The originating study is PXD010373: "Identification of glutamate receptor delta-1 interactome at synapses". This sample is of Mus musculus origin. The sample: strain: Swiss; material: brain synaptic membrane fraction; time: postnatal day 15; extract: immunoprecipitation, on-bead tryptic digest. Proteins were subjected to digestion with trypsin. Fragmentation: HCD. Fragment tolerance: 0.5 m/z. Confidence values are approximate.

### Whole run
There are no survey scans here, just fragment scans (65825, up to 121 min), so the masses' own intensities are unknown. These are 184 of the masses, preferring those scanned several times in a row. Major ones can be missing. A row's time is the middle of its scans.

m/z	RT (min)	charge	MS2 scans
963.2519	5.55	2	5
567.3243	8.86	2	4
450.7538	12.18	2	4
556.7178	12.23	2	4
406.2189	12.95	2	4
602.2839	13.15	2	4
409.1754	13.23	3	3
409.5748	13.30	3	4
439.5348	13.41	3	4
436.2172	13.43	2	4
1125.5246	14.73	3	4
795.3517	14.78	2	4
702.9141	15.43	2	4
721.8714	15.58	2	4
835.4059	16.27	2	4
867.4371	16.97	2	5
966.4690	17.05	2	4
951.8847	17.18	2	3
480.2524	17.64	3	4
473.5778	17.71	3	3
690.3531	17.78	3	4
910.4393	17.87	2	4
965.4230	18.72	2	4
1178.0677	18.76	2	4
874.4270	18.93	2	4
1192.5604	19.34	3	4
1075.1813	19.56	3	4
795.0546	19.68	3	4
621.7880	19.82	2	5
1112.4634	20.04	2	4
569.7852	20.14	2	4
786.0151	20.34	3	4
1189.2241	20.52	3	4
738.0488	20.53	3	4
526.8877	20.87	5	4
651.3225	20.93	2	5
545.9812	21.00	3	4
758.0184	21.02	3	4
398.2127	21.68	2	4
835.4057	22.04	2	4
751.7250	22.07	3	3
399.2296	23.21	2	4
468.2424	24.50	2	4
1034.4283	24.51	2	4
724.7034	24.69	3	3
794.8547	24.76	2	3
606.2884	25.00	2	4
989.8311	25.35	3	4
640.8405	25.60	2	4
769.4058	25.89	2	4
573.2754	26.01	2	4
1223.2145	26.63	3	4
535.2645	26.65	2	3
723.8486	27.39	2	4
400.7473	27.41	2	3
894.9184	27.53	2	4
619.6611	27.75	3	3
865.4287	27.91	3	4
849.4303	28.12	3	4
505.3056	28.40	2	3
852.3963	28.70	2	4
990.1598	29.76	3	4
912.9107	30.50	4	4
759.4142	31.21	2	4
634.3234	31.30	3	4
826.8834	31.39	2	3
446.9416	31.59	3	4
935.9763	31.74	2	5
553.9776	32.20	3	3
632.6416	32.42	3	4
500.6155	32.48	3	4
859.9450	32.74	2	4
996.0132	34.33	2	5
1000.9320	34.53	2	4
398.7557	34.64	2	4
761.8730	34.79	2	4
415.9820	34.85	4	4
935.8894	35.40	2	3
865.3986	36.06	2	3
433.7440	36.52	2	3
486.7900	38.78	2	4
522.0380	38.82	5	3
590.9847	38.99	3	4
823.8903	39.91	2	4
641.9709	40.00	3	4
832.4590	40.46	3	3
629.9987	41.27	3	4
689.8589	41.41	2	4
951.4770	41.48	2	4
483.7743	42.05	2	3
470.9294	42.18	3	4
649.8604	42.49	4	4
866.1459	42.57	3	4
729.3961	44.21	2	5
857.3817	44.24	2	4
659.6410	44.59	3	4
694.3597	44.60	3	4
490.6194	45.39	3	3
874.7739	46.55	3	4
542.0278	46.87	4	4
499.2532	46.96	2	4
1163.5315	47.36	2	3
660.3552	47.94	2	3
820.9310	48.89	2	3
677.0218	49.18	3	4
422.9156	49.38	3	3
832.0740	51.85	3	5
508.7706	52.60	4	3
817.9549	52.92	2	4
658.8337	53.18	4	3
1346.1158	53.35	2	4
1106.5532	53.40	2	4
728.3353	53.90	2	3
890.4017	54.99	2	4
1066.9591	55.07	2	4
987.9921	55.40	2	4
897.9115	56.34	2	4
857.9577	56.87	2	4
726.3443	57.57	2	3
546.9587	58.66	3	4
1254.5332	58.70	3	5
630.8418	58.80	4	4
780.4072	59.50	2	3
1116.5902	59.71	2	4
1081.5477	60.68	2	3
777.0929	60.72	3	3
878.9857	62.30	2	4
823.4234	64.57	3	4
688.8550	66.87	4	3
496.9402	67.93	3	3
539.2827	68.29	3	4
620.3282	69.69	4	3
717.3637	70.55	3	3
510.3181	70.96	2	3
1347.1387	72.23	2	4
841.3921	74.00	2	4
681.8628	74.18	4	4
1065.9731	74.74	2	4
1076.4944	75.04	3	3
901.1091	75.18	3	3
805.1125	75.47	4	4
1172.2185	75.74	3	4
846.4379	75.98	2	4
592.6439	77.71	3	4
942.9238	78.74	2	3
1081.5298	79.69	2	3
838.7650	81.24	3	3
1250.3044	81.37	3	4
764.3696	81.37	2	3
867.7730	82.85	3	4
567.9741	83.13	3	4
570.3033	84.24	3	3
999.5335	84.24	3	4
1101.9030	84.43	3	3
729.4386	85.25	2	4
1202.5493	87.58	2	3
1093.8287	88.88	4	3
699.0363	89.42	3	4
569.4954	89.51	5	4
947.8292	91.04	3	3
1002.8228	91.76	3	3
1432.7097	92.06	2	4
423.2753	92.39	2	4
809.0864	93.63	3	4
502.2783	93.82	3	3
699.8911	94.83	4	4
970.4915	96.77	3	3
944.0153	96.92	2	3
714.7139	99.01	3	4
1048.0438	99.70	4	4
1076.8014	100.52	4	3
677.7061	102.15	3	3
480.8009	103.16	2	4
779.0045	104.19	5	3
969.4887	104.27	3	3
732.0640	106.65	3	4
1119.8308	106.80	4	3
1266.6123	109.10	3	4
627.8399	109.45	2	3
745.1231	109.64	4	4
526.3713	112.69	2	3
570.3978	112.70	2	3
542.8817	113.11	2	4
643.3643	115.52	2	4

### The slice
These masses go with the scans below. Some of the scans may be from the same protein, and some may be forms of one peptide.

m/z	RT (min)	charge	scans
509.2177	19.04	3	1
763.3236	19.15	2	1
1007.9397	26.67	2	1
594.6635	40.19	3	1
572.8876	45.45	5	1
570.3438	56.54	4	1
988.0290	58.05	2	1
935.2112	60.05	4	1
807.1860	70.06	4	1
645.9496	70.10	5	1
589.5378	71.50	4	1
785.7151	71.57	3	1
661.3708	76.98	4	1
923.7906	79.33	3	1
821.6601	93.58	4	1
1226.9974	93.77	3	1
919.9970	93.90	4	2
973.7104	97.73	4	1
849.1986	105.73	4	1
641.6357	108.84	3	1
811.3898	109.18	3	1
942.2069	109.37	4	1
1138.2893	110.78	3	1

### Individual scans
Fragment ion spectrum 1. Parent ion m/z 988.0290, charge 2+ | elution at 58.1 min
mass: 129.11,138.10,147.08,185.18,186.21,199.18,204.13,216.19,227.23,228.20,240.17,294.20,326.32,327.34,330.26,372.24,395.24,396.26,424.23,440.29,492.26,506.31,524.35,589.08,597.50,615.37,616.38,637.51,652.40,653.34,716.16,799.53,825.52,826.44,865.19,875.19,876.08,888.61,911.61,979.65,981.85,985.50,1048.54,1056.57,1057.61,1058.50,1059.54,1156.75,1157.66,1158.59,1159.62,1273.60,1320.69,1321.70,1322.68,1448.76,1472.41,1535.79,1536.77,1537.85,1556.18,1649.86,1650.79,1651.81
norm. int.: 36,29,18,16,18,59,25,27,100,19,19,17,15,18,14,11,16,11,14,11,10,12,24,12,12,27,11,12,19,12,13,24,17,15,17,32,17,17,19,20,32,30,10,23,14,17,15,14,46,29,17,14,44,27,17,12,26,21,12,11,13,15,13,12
Proposed sequence: ILVNSQYTASVFKETFK, 99%
From: Alpha-1,3/1,6-mannosyltransferase ALG2 (Alg2, Q9DBE8)
Assigned peaks: b_2 (227.23); a_2 (199.18); y_10 (1157.66); y_11 (1320.69); y_1-H2O (129.11); y_15²⁺ (875.19); y_8 (985.50); y_10+i (1158.59); y_11+i (1321.70); y_6 (799.53); y_4 (524.35); y_9 (1056.57); y_13 (1535.79); y_5 (652.40); y_1 (147.08); y_2 (294.20); y_14²⁺ (825.52); y_3 (395.24); y_14 (1649.86); b_3 (326.32); y_9+i (1057.61); y_14+i (1650.79); y_12 (1448.76); y_4-H2O (506.31); y_13+i (1536.77); b_6-H2O (637.51); b_4 (440.29)

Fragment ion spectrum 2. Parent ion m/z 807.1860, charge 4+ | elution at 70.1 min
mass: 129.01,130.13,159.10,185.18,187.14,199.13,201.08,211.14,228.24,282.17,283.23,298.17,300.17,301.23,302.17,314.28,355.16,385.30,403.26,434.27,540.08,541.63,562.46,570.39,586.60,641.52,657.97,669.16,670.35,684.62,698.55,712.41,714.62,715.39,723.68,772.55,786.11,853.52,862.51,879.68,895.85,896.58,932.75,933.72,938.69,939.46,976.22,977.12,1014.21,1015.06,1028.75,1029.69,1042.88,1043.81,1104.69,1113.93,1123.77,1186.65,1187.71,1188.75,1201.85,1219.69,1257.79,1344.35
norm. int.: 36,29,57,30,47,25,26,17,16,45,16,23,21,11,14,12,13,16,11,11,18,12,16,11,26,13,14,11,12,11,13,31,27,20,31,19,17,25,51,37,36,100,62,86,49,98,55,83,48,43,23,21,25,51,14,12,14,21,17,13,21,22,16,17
Proposed sequence: VSLLQGDLSEKEASLLDIKEHASSLASSGLK, 99%
From: ELKS/Rab6-interacting/CAST family member 1 (Erc1, Q99MI1)
Assigned peaks: a_2 (159.10); y_28³⁺ (976.22); y_27³⁺ (938.69); y_29³⁺ (1014.21); b_2 (187.14); y_26³⁺ (895.85); y_1-H2O (129.01); y_14²⁺ (714.62); y_20²⁺ (1028.75); y_12 (1186.65); b_3 (300.17); b_15²⁺ (786.11); y_12+i (1187.71); y_6 (562.46); a_4 (385.30); y_13²⁺ (657.97); a_6 (570.39)

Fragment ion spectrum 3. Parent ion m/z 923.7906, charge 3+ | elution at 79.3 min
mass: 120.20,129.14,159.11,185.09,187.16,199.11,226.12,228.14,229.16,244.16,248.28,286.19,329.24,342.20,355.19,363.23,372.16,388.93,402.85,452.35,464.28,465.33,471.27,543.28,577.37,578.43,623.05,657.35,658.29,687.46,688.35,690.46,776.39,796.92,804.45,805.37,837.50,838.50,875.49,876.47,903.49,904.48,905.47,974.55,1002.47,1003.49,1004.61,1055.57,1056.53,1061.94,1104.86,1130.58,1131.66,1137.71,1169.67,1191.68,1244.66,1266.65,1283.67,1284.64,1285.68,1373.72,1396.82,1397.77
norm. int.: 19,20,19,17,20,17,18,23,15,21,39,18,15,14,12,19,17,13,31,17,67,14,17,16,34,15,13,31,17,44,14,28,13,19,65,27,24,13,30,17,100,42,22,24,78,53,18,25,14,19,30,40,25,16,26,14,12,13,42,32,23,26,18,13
Proposed sequence: REEQNFVVQNEINNMSFLITDTK, 99%
From: Ryanodine receptor 2 (Ryr2, E9Q401)
Assigned peaks: b_7 (903.49); b_8 (1002.47); y_4 (464.28); b_6 (804.45); b_8+i (1003.49); b_11²⁺ (687.46); b_7+i (904.48); y_11 (1283.67); b_9 (1130.58); y_2 (248.28); y_5 (577.37); y_11+i (1284.64); b_6²⁺ (402.85); b_5 (657.35); a_7 or y_15-H2O²⁺ (875.49); y_6 (690.46); b_6+i (805.37); y_10 (1169.67); b_11 (1373.72); b_9+i (1131.66); y_9 (1055.57); y_7 (837.50); a_8 or y_17-H2O²⁺ (974.55); a_1 or y_1-H2O (129.14); y_3 (363.23); imm F (120.20); y_12 (1396.82); b_2 (286.19); b_7²⁺ (452.35); b_5+i (658.29); b_4 (543.28); y_5+i (578.43); b_5²⁺ (329.24); y_4+i (465.33); y_9+i (1056.53); a_6 (776.39); y_7+i (838.50); b_10²⁺ (623.05); y_11-NH3 (1266.65); y_12+i (1397.77); b_10 (1244.66)

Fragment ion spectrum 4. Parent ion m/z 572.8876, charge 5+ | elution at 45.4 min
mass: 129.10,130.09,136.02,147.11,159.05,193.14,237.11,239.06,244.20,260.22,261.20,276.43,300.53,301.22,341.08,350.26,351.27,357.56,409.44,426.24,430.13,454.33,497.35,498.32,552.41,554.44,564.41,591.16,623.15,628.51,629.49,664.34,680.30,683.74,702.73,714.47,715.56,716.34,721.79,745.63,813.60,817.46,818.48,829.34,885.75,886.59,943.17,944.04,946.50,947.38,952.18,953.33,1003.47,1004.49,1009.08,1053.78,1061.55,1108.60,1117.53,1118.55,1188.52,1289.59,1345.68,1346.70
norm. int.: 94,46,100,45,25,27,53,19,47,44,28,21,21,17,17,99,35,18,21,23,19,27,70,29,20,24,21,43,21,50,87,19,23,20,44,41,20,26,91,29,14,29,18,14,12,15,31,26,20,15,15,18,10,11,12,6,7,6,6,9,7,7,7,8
Proposed sequence: VHLFMAGGYDDRIPENVEHYKELK, 99%
From: Alpha-1,3/1,6-mannosyltransferase ALG2 (Alg2, Q9DBE8)
Assigned peaks: imm Y (136.02); b_3 (350.26); y_1-H2O (129.10); y_18³⁺ or b_19-H2O³⁺ (721.79); b_4 (497.35); b_2 (237.11); y_1 (147.11); y_17³⁺ (702.73); y_2 (260.22); b_3+i (351.27); y_15²⁺ (943.17); b_4+i (498.32); y_6 (817.46); y_5 (680.30); y_6²⁺ (409.44); y_13³⁺ (552.41); y_16³⁺ (683.74); y_7 (946.50); y_6+i (818.48); y_7+i (947.38); y_14²⁺ (885.75); b_11-H2O (1188.52); b_12-NH3 (1345.68); y_19²⁺ (1117.53)

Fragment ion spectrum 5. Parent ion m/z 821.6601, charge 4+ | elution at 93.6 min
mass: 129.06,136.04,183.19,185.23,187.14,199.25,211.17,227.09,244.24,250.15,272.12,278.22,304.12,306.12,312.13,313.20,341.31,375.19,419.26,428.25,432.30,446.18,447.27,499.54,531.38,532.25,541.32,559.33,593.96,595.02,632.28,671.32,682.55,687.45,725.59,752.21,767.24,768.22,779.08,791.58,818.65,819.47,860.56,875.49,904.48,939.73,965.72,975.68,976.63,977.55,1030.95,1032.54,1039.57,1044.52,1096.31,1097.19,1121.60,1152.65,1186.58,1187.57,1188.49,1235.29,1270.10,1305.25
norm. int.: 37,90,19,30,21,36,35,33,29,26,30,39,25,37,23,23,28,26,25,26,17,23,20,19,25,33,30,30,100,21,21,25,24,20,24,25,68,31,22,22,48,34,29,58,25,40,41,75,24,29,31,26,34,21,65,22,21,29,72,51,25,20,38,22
Proposed sequence: TSDAALLAAYILQAEIGDYDPGKHPEGYSSK picked at isotope +3, 99%
From: FERM domain-containing protein 5 (Frmd5, Q6P5H6)
Assigned peaks: y_11²⁺ (593.96); imm Y (136.04); y_18²⁺ (975.68); y_11 (1186.58); y_7 (767.24); y_20²⁺ (1096.31); y_16²⁺ (875.49); y_11+i (1187.57); y_15²⁺ (818.65); y_17²⁺ (939.73); y_23²⁺ (1270.10); y_1-H2O (129.06); y_19²⁺ (1039.57); y_7+i (768.22); y_5 (541.32); b_6 (559.33); y_21²⁺ (1152.65); b_10 (977.55); b_5-H2O (428.25); b_4 (375.19); y_9 (1032.54); y_8 (904.48); b_3 (304.12); b_5 (446.18); y_24²⁺ (1305.25)

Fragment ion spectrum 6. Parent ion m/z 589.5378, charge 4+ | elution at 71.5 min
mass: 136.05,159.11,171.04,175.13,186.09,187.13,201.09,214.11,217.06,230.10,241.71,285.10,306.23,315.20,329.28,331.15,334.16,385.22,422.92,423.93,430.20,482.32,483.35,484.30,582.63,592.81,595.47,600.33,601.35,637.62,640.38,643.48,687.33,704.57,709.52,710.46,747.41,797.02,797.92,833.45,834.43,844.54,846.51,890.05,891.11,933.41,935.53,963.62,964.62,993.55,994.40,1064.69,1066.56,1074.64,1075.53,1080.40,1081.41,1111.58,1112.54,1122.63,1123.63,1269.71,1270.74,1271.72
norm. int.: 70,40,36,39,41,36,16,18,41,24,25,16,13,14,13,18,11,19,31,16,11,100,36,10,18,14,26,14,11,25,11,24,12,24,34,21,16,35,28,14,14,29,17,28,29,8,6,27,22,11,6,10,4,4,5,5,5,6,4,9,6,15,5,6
Proposed sequence: TDNVFWGEHFEFHNLPPLR, 99%
From: Disabled homolog 2-interacting protein (Dab2ip, Q3UHC7)
Assigned peaks: y_4 (482.32); b_2 (217.06); imm W (159.11); y_1 (175.13); y_4+i (483.35); y_13²⁺ (797.02); y_6 (709.52); y_14²⁺ (890.05); y_15²⁺ (963.62); y_5 (595.47); y_4²⁺ (241.71); y_3 (385.22); b_3 (331.15); y_7 (846.51); y_10 (1269.71); y_8 (993.55); b_4 (430.20); y_9 (1122.63); y_9+i (1123.63); y_8+i (994.40); y_10+i (1270.74)

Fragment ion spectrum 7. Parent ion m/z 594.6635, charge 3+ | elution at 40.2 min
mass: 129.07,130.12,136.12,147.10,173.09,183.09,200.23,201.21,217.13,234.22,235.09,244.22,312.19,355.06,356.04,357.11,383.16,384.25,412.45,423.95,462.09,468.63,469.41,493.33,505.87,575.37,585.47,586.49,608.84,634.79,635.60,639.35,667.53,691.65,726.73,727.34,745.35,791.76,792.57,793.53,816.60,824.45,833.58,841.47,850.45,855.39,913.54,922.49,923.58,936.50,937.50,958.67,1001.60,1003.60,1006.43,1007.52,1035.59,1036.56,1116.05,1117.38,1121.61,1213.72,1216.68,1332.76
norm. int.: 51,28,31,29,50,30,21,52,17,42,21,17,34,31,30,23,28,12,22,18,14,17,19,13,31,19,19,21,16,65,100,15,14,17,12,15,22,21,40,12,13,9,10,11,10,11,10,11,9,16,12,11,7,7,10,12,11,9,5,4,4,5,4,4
Proposed sequence: EAEALPGLREQAALVSK, 99%
From: Microtubule cross-linking factor 2 (Mtcl2, E1U8D0)
Assigned peaks: y_12²⁺ (634.79); b_2 (201.21); y_1-H2O (129.07); a_2 (173.09); y_2 (234.22); b_3-H2O (312.19); b_2-H2O (183.09); y_1 (147.10); b_4-H2O (383.16); y_11²⁺ (586.49); y_15²⁺ (791.76); b_9²⁺ (469.41); y_13²⁺ (691.65); y_2-NH3 (217.13); y_14²⁺ (727.34); y_9 (1001.60)

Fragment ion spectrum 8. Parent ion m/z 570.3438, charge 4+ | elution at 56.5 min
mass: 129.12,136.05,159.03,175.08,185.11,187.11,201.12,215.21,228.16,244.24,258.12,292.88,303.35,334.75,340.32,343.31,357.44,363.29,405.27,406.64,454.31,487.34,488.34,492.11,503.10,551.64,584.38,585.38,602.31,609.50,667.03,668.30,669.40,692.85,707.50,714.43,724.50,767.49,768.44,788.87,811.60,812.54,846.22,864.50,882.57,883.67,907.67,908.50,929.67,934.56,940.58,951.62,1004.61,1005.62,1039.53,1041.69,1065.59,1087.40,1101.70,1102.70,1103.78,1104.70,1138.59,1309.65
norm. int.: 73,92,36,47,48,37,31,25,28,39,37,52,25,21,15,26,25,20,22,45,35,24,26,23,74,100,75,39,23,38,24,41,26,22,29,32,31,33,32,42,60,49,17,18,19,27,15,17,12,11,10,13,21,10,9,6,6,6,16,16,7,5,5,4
Proposed sequence: ALEKEPVPSILPPPLIPPSKR, 99%
From: Epidermal growth factor receptor substrate 15-like 1 (Eps15l1, Q60902)
Assigned peaks: y_10²⁺ (551.64); y_5 (584.38); y_5²⁺ (292.88); b_2 (185.11); y_1 (175.08); b_6 (668.30); y_4²⁺ (244.24); y_8²⁺ (454.31); b_7 (767.49); y_4 (487.34); b_6²⁺ (334.75); y_9 (1004.61); b_8 (864.50); y_10 (1101.70); y_8 (907.67); b_9 (951.62); b_9-NH3 (934.56); y_9+i (1005.62)

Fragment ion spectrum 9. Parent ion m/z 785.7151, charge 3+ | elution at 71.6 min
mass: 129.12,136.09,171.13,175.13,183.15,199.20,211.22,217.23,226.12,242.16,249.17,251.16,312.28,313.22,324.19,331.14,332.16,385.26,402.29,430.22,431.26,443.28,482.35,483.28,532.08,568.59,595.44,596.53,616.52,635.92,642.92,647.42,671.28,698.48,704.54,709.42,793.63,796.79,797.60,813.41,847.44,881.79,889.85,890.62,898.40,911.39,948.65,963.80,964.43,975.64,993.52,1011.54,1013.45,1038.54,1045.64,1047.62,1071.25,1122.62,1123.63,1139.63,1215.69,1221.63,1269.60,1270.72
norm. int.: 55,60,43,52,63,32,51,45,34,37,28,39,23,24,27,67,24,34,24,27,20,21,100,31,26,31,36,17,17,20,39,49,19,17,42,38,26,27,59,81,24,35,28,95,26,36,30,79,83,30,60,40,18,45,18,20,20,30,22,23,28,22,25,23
Same neutral mass as scan 6, in a different charge state and at about the same time. The peaks in common include that scan's y_5, y_6, y_8, y_9, y_10, y_13²⁺, y_14²⁺ and y_15²⁺.
Proposed sequence: TDNVFWGEHFEFHNLPPLR, 99%
From: Disabled homolog 2-interacting protein (Dab2ip, Q3UHC7)
Assigned peaks: y_4 (482.35); y_15²⁺ (963.80); b_3 (331.14); y_8 (993.52); y_1 (175.13); b_2 (217.23); y_15³⁺ (642.92); y_6 (709.42); y_5 (595.44); y_3 (385.26); y_4+i (483.28); y_8-H2O (975.64); y_9 (1122.62); y_14²⁺ (889.85); y_13²⁺ (796.79); b_4 (430.22); y_10 (1269.60); b_3-H2O (313.22); y_10+i (1270.72); y_9+i (1123.63); y_16²⁺ (1013.45); y_5+i (596.53)

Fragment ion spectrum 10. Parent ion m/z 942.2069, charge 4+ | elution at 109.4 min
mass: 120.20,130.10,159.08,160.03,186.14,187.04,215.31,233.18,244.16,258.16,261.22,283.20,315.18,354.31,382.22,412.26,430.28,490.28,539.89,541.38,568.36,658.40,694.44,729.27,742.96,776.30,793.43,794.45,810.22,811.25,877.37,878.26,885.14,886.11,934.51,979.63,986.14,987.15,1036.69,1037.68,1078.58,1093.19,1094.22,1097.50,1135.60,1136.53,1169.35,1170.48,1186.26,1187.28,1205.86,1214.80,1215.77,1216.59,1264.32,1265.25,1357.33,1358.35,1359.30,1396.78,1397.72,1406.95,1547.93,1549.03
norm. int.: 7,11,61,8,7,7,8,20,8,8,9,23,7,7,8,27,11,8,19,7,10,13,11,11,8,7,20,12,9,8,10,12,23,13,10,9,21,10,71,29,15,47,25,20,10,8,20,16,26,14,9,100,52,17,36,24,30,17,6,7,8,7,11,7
Proposed sequence: IFPGQEPANVWVGWITSDFHQYDTGFDLDRVR, 99%
From: Ryanodine receptor 2 (Ryr2, E9Q401)
Assigned peaks: y_20²⁺ (1214.80); y_17²⁺ (1036.69); imm W (159.08); y_18²⁺ (1093.19); y_21²⁺ (1264.32); y_22²⁺ (1357.33); y_3-H2O (412.26); y_19²⁺ (1186.26); y_14²⁺ (885.14); y_16²⁺ (986.14); a_2 (233.18); y_30³⁺ (1169.35); y_9²⁺ (539.89); y_9 (1078.58); y_5 (658.40); y_3 (430.28); y_26²⁺ (1547.93); y_18³⁺ (729.27); b_21²⁺ or y_20-H2O²⁺ (1205.86); b_2 (261.22); y_20³⁺ (810.22); y_23-H2O²⁺ (1397.72); y_12²⁺ (742.96); b_2-NH3 (244.16); y_23²⁺ (1406.95); imm F (120.20)

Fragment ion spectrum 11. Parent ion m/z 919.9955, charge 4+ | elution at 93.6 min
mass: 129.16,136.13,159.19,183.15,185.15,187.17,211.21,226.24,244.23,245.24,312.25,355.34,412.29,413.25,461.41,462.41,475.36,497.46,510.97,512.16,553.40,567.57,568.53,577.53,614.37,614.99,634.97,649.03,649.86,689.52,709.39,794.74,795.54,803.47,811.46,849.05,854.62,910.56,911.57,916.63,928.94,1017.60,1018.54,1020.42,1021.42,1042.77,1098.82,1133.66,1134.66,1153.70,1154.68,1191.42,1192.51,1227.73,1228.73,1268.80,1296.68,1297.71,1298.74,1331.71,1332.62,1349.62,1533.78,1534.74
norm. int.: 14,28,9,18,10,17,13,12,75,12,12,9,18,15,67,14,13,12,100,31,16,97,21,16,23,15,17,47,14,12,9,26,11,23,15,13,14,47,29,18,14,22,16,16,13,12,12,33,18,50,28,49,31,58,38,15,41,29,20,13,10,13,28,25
Proposed sequence: TLSHRNPDVLYPSLNIGSFDLAIPEKIDDLVPK, 90%
From: Alpha-1,3/1,6-mannosyltransferase ALG2 (Alg2, Q9DBE8)
Assigned peaks: b_9²⁺ (510.97); b_10²⁺ (567.57); y_2 (244.23); b_8²⁺ (461.41); y_10 (1153.70); y_22²⁺ (1191.42); y_8-NH3 or b_16²⁺ (910.56); b_11²⁺ (649.03); b_11 (1296.68); b_10 (1133.66); b_11+i (1297.71); imm Y (136.13); y_10+i (1154.68); y_22³⁺ (794.74); b_10+i (1134.66); a_2 (187.17); y_5-H2O (553.40); y_10²⁺ or b_5-H2O (577.53); b_9 (1020.42); a_11 (1268.80); y_1-H2O (129.16); y_17²⁺ (928.94); b_15²⁺ (854.62); y_23³⁺ (849.05); y_2-H2O (226.24); y_19²⁺ (1042.77); b_6²⁺ (355.34); b_6 (709.39)

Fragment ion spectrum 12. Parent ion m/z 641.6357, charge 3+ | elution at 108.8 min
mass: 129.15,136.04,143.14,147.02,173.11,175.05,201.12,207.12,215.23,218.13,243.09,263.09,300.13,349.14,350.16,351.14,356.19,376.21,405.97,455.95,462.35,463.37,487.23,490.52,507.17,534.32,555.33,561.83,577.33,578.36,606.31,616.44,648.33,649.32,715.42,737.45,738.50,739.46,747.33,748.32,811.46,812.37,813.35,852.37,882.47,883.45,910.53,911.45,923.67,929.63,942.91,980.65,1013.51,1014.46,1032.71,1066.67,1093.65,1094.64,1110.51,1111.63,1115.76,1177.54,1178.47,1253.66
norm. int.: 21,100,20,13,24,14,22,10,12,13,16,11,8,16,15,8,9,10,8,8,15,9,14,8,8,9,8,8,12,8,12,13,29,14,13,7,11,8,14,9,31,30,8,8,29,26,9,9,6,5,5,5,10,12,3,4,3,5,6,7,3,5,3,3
Proposed sequence: LEEDFLYMAYADIMAK, 99%
From: Ryanodine receptor 2 (Ryr2, E9Q401)
Assigned peaks: imm Y (136.04); y_7 (811.46); y_6 (648.33); y_8 (882.47); y_2-NH3 (201.12); y_1-H2O (129.15); y_3 (349.14); b_2 (243.09); y_4 (462.35); y_6+i (649.32); b_6 (747.33); b_4 (487.23); y_3²⁺ (175.05); y_2 (218.13); y_1 (147.02); a_2 (215.23); a_5 (606.31); y_5 (577.33); y_9 (1013.51); b_7 (910.53); y_9²⁺ (507.17)

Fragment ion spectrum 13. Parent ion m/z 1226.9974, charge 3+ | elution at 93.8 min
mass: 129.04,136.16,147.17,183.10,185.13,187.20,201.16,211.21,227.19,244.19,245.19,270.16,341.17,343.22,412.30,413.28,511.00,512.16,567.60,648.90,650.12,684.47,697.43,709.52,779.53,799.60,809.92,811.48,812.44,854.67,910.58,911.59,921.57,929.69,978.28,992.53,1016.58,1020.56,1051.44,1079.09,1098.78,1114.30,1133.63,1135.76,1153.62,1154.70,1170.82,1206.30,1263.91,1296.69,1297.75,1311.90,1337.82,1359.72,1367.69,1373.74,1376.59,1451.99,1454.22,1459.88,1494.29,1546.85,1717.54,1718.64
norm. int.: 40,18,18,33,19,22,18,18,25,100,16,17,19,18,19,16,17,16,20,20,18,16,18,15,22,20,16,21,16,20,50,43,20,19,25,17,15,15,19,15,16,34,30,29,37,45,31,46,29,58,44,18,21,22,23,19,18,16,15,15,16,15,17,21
Proposed sequence: TLSHRNPDVLYPSLNIGSFDLAIPEKIDDLVPK picked at isotope +2, 98%
From: Alpha-1,3/1,6-mannosyltransferase ALG2 (Alg2, Q9DBE8)
Assigned peaks: y_2 (244.19); b_11 (1296.69); b_22²⁺ (1206.30); b_11+i (1297.75); y_1-H2O (129.04); y_10 (1153.62); b_20²⁺ (1114.30); b_21²⁺ (1170.82); b_10 (1133.63); y_23-H2O²⁺ (1263.91); y_2-NH3 (227.19); a_2 (187.20); y_12 (1337.82); y_7 (799.60); b_8 (921.57); b_10²⁺ (567.60); b_11²⁺ (648.90); b_15²⁺ (854.67); b_12²⁺ (697.43); imm Y (136.16); y_3 (343.22); y_1 (147.17); b_31²⁺ (1717.54); a_9 (992.53); b_9²⁺ (511.00); b_9 (1020.56); b_6 (709.52)

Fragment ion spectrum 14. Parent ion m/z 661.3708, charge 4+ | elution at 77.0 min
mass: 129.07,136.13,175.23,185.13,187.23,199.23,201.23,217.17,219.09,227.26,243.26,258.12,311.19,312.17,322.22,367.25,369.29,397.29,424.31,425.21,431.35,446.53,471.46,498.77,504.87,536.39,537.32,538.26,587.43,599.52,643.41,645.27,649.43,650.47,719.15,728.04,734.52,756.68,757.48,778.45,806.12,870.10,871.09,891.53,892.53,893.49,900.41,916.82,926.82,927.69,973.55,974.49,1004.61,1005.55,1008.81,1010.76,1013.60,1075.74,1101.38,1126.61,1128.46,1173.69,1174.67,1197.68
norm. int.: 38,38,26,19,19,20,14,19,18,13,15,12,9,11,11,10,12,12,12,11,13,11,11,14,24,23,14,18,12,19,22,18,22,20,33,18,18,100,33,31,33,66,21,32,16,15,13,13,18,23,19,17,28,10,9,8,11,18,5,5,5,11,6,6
Proposed sequence: QEALLAAISEKDANIALLELSSSKK, 99%
From: ELKS/Rab6-interacting/CAST family member 1 (Erc1, Q99MI1)
Assigned peaks: y_1-H2O (129.07); b_14-H2O²⁺ (719.15); y_8 (891.53); y_7 (778.45); y_9 (1004.61); y_5 (536.39); y_6 (649.43); y_18²⁺ (973.55); b_5-NH3 or y_10²⁺ (538.26); b_14²⁺ (728.04); y_10 (1075.74); y_8+i (892.53); b_2 (258.12); b_4-H2O (424.31); b_3-NH3 (312.17); y_9+i (1005.55); b_3-H2O (311.19); y_21²⁺ (1101.38); a_11 (1126.61)

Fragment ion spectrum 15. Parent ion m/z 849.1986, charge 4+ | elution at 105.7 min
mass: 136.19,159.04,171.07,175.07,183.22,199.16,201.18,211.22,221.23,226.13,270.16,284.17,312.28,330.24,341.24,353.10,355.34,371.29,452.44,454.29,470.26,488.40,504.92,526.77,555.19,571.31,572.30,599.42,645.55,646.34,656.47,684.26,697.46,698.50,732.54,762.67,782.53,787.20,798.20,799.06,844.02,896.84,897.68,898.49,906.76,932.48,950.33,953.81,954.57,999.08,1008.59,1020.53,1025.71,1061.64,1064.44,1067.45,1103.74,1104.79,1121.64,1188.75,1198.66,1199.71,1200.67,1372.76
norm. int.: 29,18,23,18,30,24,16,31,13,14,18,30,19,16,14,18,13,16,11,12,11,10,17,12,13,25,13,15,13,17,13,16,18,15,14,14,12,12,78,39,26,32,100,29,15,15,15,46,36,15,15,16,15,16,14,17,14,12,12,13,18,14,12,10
Proposed sequence: VAVIADEAYSPADSVLPTPVAEHSLELMLLSR, 90%
From: FERM domain-containing protein 5 (Frmd5, Q6P5H6)
Assigned peaks: y_14²⁺ (798.20); y_17²⁺ (953.81); y_16²⁺ (896.84); imm Y (136.19); b_2 (171.07); y_1 (175.07); b_3 (270.16); y_10 (1198.66); y_9 (1061.64); b_9 (932.48); y_10+i (1199.71); y_6 (732.54); b_5 (454.29); y_4-H2O (470.26); y_4 (488.40)

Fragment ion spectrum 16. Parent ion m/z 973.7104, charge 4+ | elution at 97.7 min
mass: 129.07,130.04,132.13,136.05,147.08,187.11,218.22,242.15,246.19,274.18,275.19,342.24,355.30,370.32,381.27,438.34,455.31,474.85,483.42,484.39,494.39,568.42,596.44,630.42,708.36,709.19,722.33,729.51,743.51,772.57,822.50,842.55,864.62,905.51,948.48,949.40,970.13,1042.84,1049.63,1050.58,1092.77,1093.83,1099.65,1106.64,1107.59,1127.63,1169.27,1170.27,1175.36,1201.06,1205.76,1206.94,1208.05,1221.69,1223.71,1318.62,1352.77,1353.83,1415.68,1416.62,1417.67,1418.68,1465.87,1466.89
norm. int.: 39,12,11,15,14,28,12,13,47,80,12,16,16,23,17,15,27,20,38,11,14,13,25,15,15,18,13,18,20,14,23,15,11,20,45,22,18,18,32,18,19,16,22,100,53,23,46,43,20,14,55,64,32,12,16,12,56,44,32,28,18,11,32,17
Proposed sequence: SWIETEEHYFEDKLIEDLAKPGAELPEEDEAMK, 99%
From: Ryanodine receptor 2 (Ryr2, E9Q401)
Assigned peaks: b_2 (274.18); y_31³⁺ (1206.94); b_31³⁺ (1205.76); a_2 (246.19); y_30³⁺ (1169.27); y_8 (948.48); y_1-H2O (129.07); y_13 (1415.68); y_27³⁺ (1049.63); y_13+i (1416.62); y_20²⁺ (1099.65); y_8+i (949.40); b_19²⁺ or b_9 (1175.36); y_8²⁺ (474.85); y_28³⁺ (1092.77); y_13²⁺ (708.36); b_7²⁺ (438.34); imm Y (136.05); y_1 (147.08); y_14²⁺ (772.57); y_6 (722.33); y_12 (1318.62); y_16²⁺ (864.62)

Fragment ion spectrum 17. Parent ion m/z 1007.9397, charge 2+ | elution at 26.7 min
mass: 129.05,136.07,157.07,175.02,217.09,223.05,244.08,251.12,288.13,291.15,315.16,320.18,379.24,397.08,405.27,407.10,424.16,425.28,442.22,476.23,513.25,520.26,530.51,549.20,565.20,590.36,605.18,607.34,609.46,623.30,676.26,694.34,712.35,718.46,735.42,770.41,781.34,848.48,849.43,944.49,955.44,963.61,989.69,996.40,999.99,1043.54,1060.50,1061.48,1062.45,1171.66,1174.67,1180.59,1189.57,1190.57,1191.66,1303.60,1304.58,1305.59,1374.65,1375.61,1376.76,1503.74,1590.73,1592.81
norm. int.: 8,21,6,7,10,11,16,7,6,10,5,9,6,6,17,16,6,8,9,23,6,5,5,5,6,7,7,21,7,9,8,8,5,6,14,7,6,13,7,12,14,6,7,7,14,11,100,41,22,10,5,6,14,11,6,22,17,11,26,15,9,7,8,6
Proposed sequence: SSSYSEANEPDLQMANGSK, 99%
From: Disabled homolog 2-interacting protein (Dab2ip, Q3UHC7)
Assigned peaks: y_10 (1060.50); y_10+i (1061.48); y_13 (1374.65); y_5 (476.23); y_12 (1303.60); y_6 (607.34); imm Y (136.07); y_12+i (1304.58); y_4 (405.27); b_3-H2O (244.08); b_4-H2O (407.10); y_13+i (1375.61); b_9 (955.44); y_7 (735.42); y_11 (1189.57); y_8 (848.48); y_10-NH3 (1043.54); y_11+i (1190.57); y_2-NH3 (217.09); y_11-H2O (1171.66); y_3 (291.15); b_6-H2O (623.30); y_1-H2O (129.05); y_15 (1590.73); b_4 (425.28); b_7-H2O (694.34); y_6-NH3 (590.36); y_14 (1503.74); b_2 (175.02); y_8+i (849.43); b_15-H2O (1592.81); a_4 (397.08); y_9 (963.61); y_7-NH3 (718.46); b_2-H2O (157.07); b_7 (712.35)

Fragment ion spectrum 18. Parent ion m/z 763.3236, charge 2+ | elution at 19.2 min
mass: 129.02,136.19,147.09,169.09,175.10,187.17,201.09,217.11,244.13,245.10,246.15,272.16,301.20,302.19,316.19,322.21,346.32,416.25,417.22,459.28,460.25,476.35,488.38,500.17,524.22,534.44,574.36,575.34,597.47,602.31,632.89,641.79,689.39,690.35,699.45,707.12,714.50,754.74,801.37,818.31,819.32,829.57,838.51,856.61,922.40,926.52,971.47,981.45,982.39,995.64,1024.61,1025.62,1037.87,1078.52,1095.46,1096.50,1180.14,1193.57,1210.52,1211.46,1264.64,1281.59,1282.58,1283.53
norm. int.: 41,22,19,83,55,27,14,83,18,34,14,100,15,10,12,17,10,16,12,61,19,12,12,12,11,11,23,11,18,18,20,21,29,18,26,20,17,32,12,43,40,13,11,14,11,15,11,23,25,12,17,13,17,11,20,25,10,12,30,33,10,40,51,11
Proposed sequence: LMADNYEDDHFR, 99%
From: ELKS/Rab6-interacting/CAST family member 1 (Erc1, Q99MI1)
Assigned peaks: a_2 (217.11); y_3 (459.28); y_1 (175.10); y_6 (818.31); y_10 (1281.59); b_2 (245.10); precursor-H2O²⁺ (754.74); y_9 (1210.52); y_5 (689.39); y_7 (981.45); y_4 (574.36); imm Y (136.19); y_8 (1095.46); y_3+i (460.25); y_2 (322.21); b_3 (316.19); y_6-NH3 (801.37); y_4+i (575.34)

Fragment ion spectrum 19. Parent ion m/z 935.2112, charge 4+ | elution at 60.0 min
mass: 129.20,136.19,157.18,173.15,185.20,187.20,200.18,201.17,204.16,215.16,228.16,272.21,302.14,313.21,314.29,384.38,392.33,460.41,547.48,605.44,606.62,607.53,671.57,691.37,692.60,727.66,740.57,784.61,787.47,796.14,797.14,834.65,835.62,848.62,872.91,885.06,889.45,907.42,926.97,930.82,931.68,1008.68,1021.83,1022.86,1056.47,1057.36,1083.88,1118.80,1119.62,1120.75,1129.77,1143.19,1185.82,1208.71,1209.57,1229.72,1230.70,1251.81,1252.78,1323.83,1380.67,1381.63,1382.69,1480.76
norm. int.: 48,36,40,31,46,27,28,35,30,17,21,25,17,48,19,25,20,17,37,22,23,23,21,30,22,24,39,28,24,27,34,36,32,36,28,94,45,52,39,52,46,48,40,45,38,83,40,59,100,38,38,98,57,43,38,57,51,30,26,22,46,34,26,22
Proposed sequence: LAQAWFNSHRELLESNFTLVGDDGTN[Deamidated]KEATSTGK, 55%; alternatively LAQAWFNSHRELLESNFTLVGDDGTNKEATSTGK picked at isotope +1, 20%
From: PAT complex subunit CCDC47 (Ccdc47, Q9D024), if the peptide is right
Assigned peaks, taking the likeliest candidate: y_22²⁺ (1143.19); precursor-H2O⁴⁺ (930.82); b_3 (313.21); y_1-H2O (129.20); b_2 (185.20); b_17²⁺ (1022.86); y_20²⁺ (1021.83); a_2 (157.18); b_19²⁺ (1129.77); y_14²⁺ (691.37); y_2 (204.16); y_2-NH3 (187.20); b_4 (384.38); b_12²⁺ (727.66); b_10²⁺ (606.62); y_15 (1480.76); y_12²⁺ (605.44); y_4 (392.33)

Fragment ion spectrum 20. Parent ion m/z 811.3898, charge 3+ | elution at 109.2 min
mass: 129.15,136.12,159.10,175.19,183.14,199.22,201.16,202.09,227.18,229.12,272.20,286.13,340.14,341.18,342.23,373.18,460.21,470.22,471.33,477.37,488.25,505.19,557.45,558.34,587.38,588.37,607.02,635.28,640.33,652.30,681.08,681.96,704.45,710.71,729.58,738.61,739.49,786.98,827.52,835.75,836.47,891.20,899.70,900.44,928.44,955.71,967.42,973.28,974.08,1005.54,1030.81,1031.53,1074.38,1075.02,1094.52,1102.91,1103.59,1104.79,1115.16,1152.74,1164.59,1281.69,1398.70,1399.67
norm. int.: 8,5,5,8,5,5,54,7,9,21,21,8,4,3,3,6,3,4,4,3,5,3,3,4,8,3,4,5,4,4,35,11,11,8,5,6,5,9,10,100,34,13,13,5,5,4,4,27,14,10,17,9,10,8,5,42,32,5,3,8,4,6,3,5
Proposed sequence: DLGSDFQPPDFRDLLEWEPR, 99%
From: Microtubule cross-linking factor 2 (Mtcl2, E1U8D0)
Assigned peaks: y_13²⁺ (835.75); a_2 (201.16); y_18²⁺ (1102.91); y_10²⁺ (681.08); y_15²⁺ (973.28); b_2 (229.12); y_2 (272.20); y_16²⁺ (1030.81); y_14²⁺ (899.70); y_17²⁺ (1074.38); y_12²⁺ (786.98); b_3 (286.13); y_4 (587.38); y_1 (175.19); y_11²⁺ (738.61); b_4 (373.18); b_6 (635.28); b_5 (488.25); imm W (159.10); b_5-H2O (470.22); y_13³⁺ (557.45); y_4+i (588.37); a_5 (460.21)

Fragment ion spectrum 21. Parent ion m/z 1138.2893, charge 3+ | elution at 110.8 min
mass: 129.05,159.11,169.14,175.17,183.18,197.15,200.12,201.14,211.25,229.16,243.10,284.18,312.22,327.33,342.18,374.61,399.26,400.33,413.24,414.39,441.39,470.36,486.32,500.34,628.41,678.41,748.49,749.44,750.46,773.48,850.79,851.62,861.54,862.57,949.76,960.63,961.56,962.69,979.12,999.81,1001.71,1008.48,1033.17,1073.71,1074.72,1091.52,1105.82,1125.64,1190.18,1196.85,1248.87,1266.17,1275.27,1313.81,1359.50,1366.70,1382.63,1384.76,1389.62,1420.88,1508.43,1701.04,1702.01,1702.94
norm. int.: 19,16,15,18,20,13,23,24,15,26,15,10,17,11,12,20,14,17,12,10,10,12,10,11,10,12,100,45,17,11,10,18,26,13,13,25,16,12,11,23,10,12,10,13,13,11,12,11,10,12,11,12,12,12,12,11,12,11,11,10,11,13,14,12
Proposed sequence: DLLGPTVSLTQAAFTPVPVDTSQIVLPPHLER picked at isotope +1, 85%
From: Ryanodine receptor 2 (Ryr2, E9Q401)
Assigned peaks: y_6 (748.49); y_6+i (749.44); b_2 (229.16); y_7 (861.54); y_8 (960.63); a_2 (201.14); y_18²⁺ (999.81); y_1 (175.17); y_8+i (961.56); b_4 (399.26); y_15+i (1702.01); y_9 (1073.71); y_7+i (862.57); y_15 (1701.04); b_3 (342.18); b_12 (1196.85); b_7-H2O (678.41); b_11 (1125.64); b_28-H2O²⁺ (1420.88)

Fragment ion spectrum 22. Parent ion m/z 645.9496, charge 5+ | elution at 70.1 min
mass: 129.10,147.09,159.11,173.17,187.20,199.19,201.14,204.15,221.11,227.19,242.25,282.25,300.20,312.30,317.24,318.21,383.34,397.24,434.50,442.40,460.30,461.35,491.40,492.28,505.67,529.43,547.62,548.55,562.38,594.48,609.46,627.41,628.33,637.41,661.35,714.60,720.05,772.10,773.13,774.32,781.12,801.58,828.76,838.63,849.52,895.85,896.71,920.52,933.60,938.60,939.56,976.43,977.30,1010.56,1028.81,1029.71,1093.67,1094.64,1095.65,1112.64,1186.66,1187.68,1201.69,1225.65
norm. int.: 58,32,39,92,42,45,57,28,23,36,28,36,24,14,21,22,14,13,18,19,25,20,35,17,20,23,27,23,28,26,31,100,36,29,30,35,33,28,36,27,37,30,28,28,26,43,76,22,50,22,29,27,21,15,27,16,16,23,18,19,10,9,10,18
Same neutral mass as scan 2, at another charge and at about the same time. Shared peaks include that scan's b_2, y_6, y_12, y_14²⁺, y_20²⁺ and y_28³⁺.
Proposed sequence: VSLLQGDLSEKEASLLDIKEHASSLASSGLK, 99%
From: ELKS/Rab6-interacting/CAST family member 1 (Erc1, Q99MI1)
Assigned peaks: y_1-H2O (129.10); b_2 (187.20); a_2 (159.11); y_14²⁺ (714.60); y_5 (491.40); y_1 (147.09); y_2-H2O (242.25); y_6 (562.38); y_16²⁺ (828.76); y_24³⁺ (838.63); y_15²⁺ or y_22³⁺ (772.10); y_20²⁺ (1028.81); y_28³⁺ (976.43); y_9 (849.52); y_11²⁺ (529.43); y_10 (920.52); y_3 (317.24); y_12 (1186.66); y_12+i (1187.68)

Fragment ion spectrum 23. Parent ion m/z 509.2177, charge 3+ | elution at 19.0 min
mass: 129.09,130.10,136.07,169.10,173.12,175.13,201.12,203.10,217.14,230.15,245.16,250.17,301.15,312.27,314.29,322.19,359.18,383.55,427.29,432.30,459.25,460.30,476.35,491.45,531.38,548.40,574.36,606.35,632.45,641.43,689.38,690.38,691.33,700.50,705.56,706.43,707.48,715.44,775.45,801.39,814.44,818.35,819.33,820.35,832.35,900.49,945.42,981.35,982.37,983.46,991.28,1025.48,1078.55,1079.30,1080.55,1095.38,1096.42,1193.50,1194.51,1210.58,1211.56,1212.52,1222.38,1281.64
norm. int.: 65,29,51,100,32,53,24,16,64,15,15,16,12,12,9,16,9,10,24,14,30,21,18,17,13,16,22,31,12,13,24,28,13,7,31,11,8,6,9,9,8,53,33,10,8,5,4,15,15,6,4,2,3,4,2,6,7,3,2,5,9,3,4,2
Same neutral mass as scan 18, in a different charge state and at about the same time. The peaks in common include that scan's y_3, y_4, y_5, y_6, y_7, y_8, y_9 and y_10.
Proposed sequence: LMADNYEDDHFR, 99%
From: ELKS/Rab6-interacting/CAST family member 1 (Erc1, Q99MI1)
Assigned peaks: a_2 (217.14); y_1 (175.13); y_6 (818.35); imm Y (136.07); y_6+i (819.33); y_3 (459.25); y_5 (689.38); y_4 (574.36); y_7²⁺ (491.45); y_8²⁺ (548.40); y_2 (322.19); y_7 (981.35); y_3²⁺ (230.15); b_2 (245.16); y_10²⁺ (641.43); y_10-H2O²⁺ (632.45); y_8 (1095.38); y_9 (1210.58); y_9-NH3 (1193.50); y_10 (1281.64); y_9-NH3+i (1194.51)

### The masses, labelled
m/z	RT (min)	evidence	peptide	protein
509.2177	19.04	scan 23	LMADNYEDDHFR	Erc1
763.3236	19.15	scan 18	LMADNYEDDHFR	Erc1
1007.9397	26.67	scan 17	SSSYSEANEPDLQMANGSK	Dab2ip
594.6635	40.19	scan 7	EAEALPGLREQAALVSK	Mtcl2
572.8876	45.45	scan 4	VHLFMAGGYDDRIPENVEHYKELK	Alg2
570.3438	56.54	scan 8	ALEKEPVPSILPPPLIPPSKR	Eps15l1
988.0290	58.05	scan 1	ILVNSQYTASVFKETFK	Alg2
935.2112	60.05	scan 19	LAQAWFNSHRELLESNFTLVGDDGTN[Deamidated]KEATSTGK (uncertain)	Ccdc47, if the peptide is right
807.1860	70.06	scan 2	VSLLQGDLSEKEASLLDIKEHASSLASSGLK	Erc1
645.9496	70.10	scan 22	VSLLQGDLSEKEASLLDIKEHASSLASSGLK	Erc1
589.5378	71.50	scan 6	TDNVFWGEHFEFHNLPPLR	Dab2ip
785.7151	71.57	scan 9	TDNVFWGEHFEFHNLPPLR	Dab2ip
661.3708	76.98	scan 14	QEALLAAISEKDANIALLELSSSKK	Erc1
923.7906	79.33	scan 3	REEQNFVVQNEINNMSFLITDTK	Ryr2
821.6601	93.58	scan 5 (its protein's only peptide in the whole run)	TSDAALLAAYILQAEIGDYDPGKHPEGYSSK picked at isotope +3	Frmd5 (rests on one peptide)
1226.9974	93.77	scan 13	TLSHRNPDVLYPSLNIGSFDLAIPEKIDDLVPK picked at isotope +2	Alg2
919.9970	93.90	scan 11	TLSHRNPDVLYPSLNIGSFDLAIPEKIDDLVPK	Alg2
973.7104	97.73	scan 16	SWIETEEHYFEDKLIEDLAKPGAELPEEDEAMK	Ryr2
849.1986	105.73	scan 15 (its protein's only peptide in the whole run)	VAVIADEAYSPADSVLPTPVAEHSLELMLLSR	Frmd5 (rests on one peptide)
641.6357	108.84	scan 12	LEEDFLYMAYADIMAK	Ryr2
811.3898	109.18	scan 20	DLGSDFQPPDFRDLLEWEPR	Mtcl2
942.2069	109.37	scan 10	IFPGQEPANVWVGWITSDFHQYDTGFDLDRVR	Ryr2
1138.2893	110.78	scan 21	DLLGPTVSLTQAAFTPVPVDTSQIVLPPHLER picked at isotope +1	Ryr2

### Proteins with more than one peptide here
- Scans 1, 4, 11 and 13: 3 peptides of Alpha-1,3/1,6-mannosyltransferase ALG2 (Alg2, Q9DBE8). These scans cover residues 173-222 and 262-285 of its 415 residues.
- Scans 2, 14, 18, 22 and 23: 3 peptides of ELKS/Rab6-interacting/CAST family member 1 (Erc1, Q99MI1). These scans cover residues 661-691, 932-956 and 986-997 of its 1120 residues.
- Scans 3, 10, 12, 16 and 21: 5 peptides of Ryanodine receptor 2 (Ryr2, E9Q401). These scans cover residues 849-880, 1432-1463, 3413-3435, 3626-3658 and 3681-3696 of its 4966 residues.
- Scans 5 and 15: 2 peptides of FERM domain-containing protein 5 (Frmd5, Q6P5H6). These scans cover residues 130-160 and 416-447 of its 517 residues.
- Scans 6, 9 and 17: 2 peptides of Disabled homolog 2-interacting protein (Dab2ip, Q3UHC7). These scans cover residues 251-269 and 726-744 of its 1189 residues.
- Scans 7 and 20: 2 peptides of Microtubule cross-linking factor 2 (Mtcl2, E1U8D0). These scans cover residues 645-661 and 762-781 of its 1654 residues.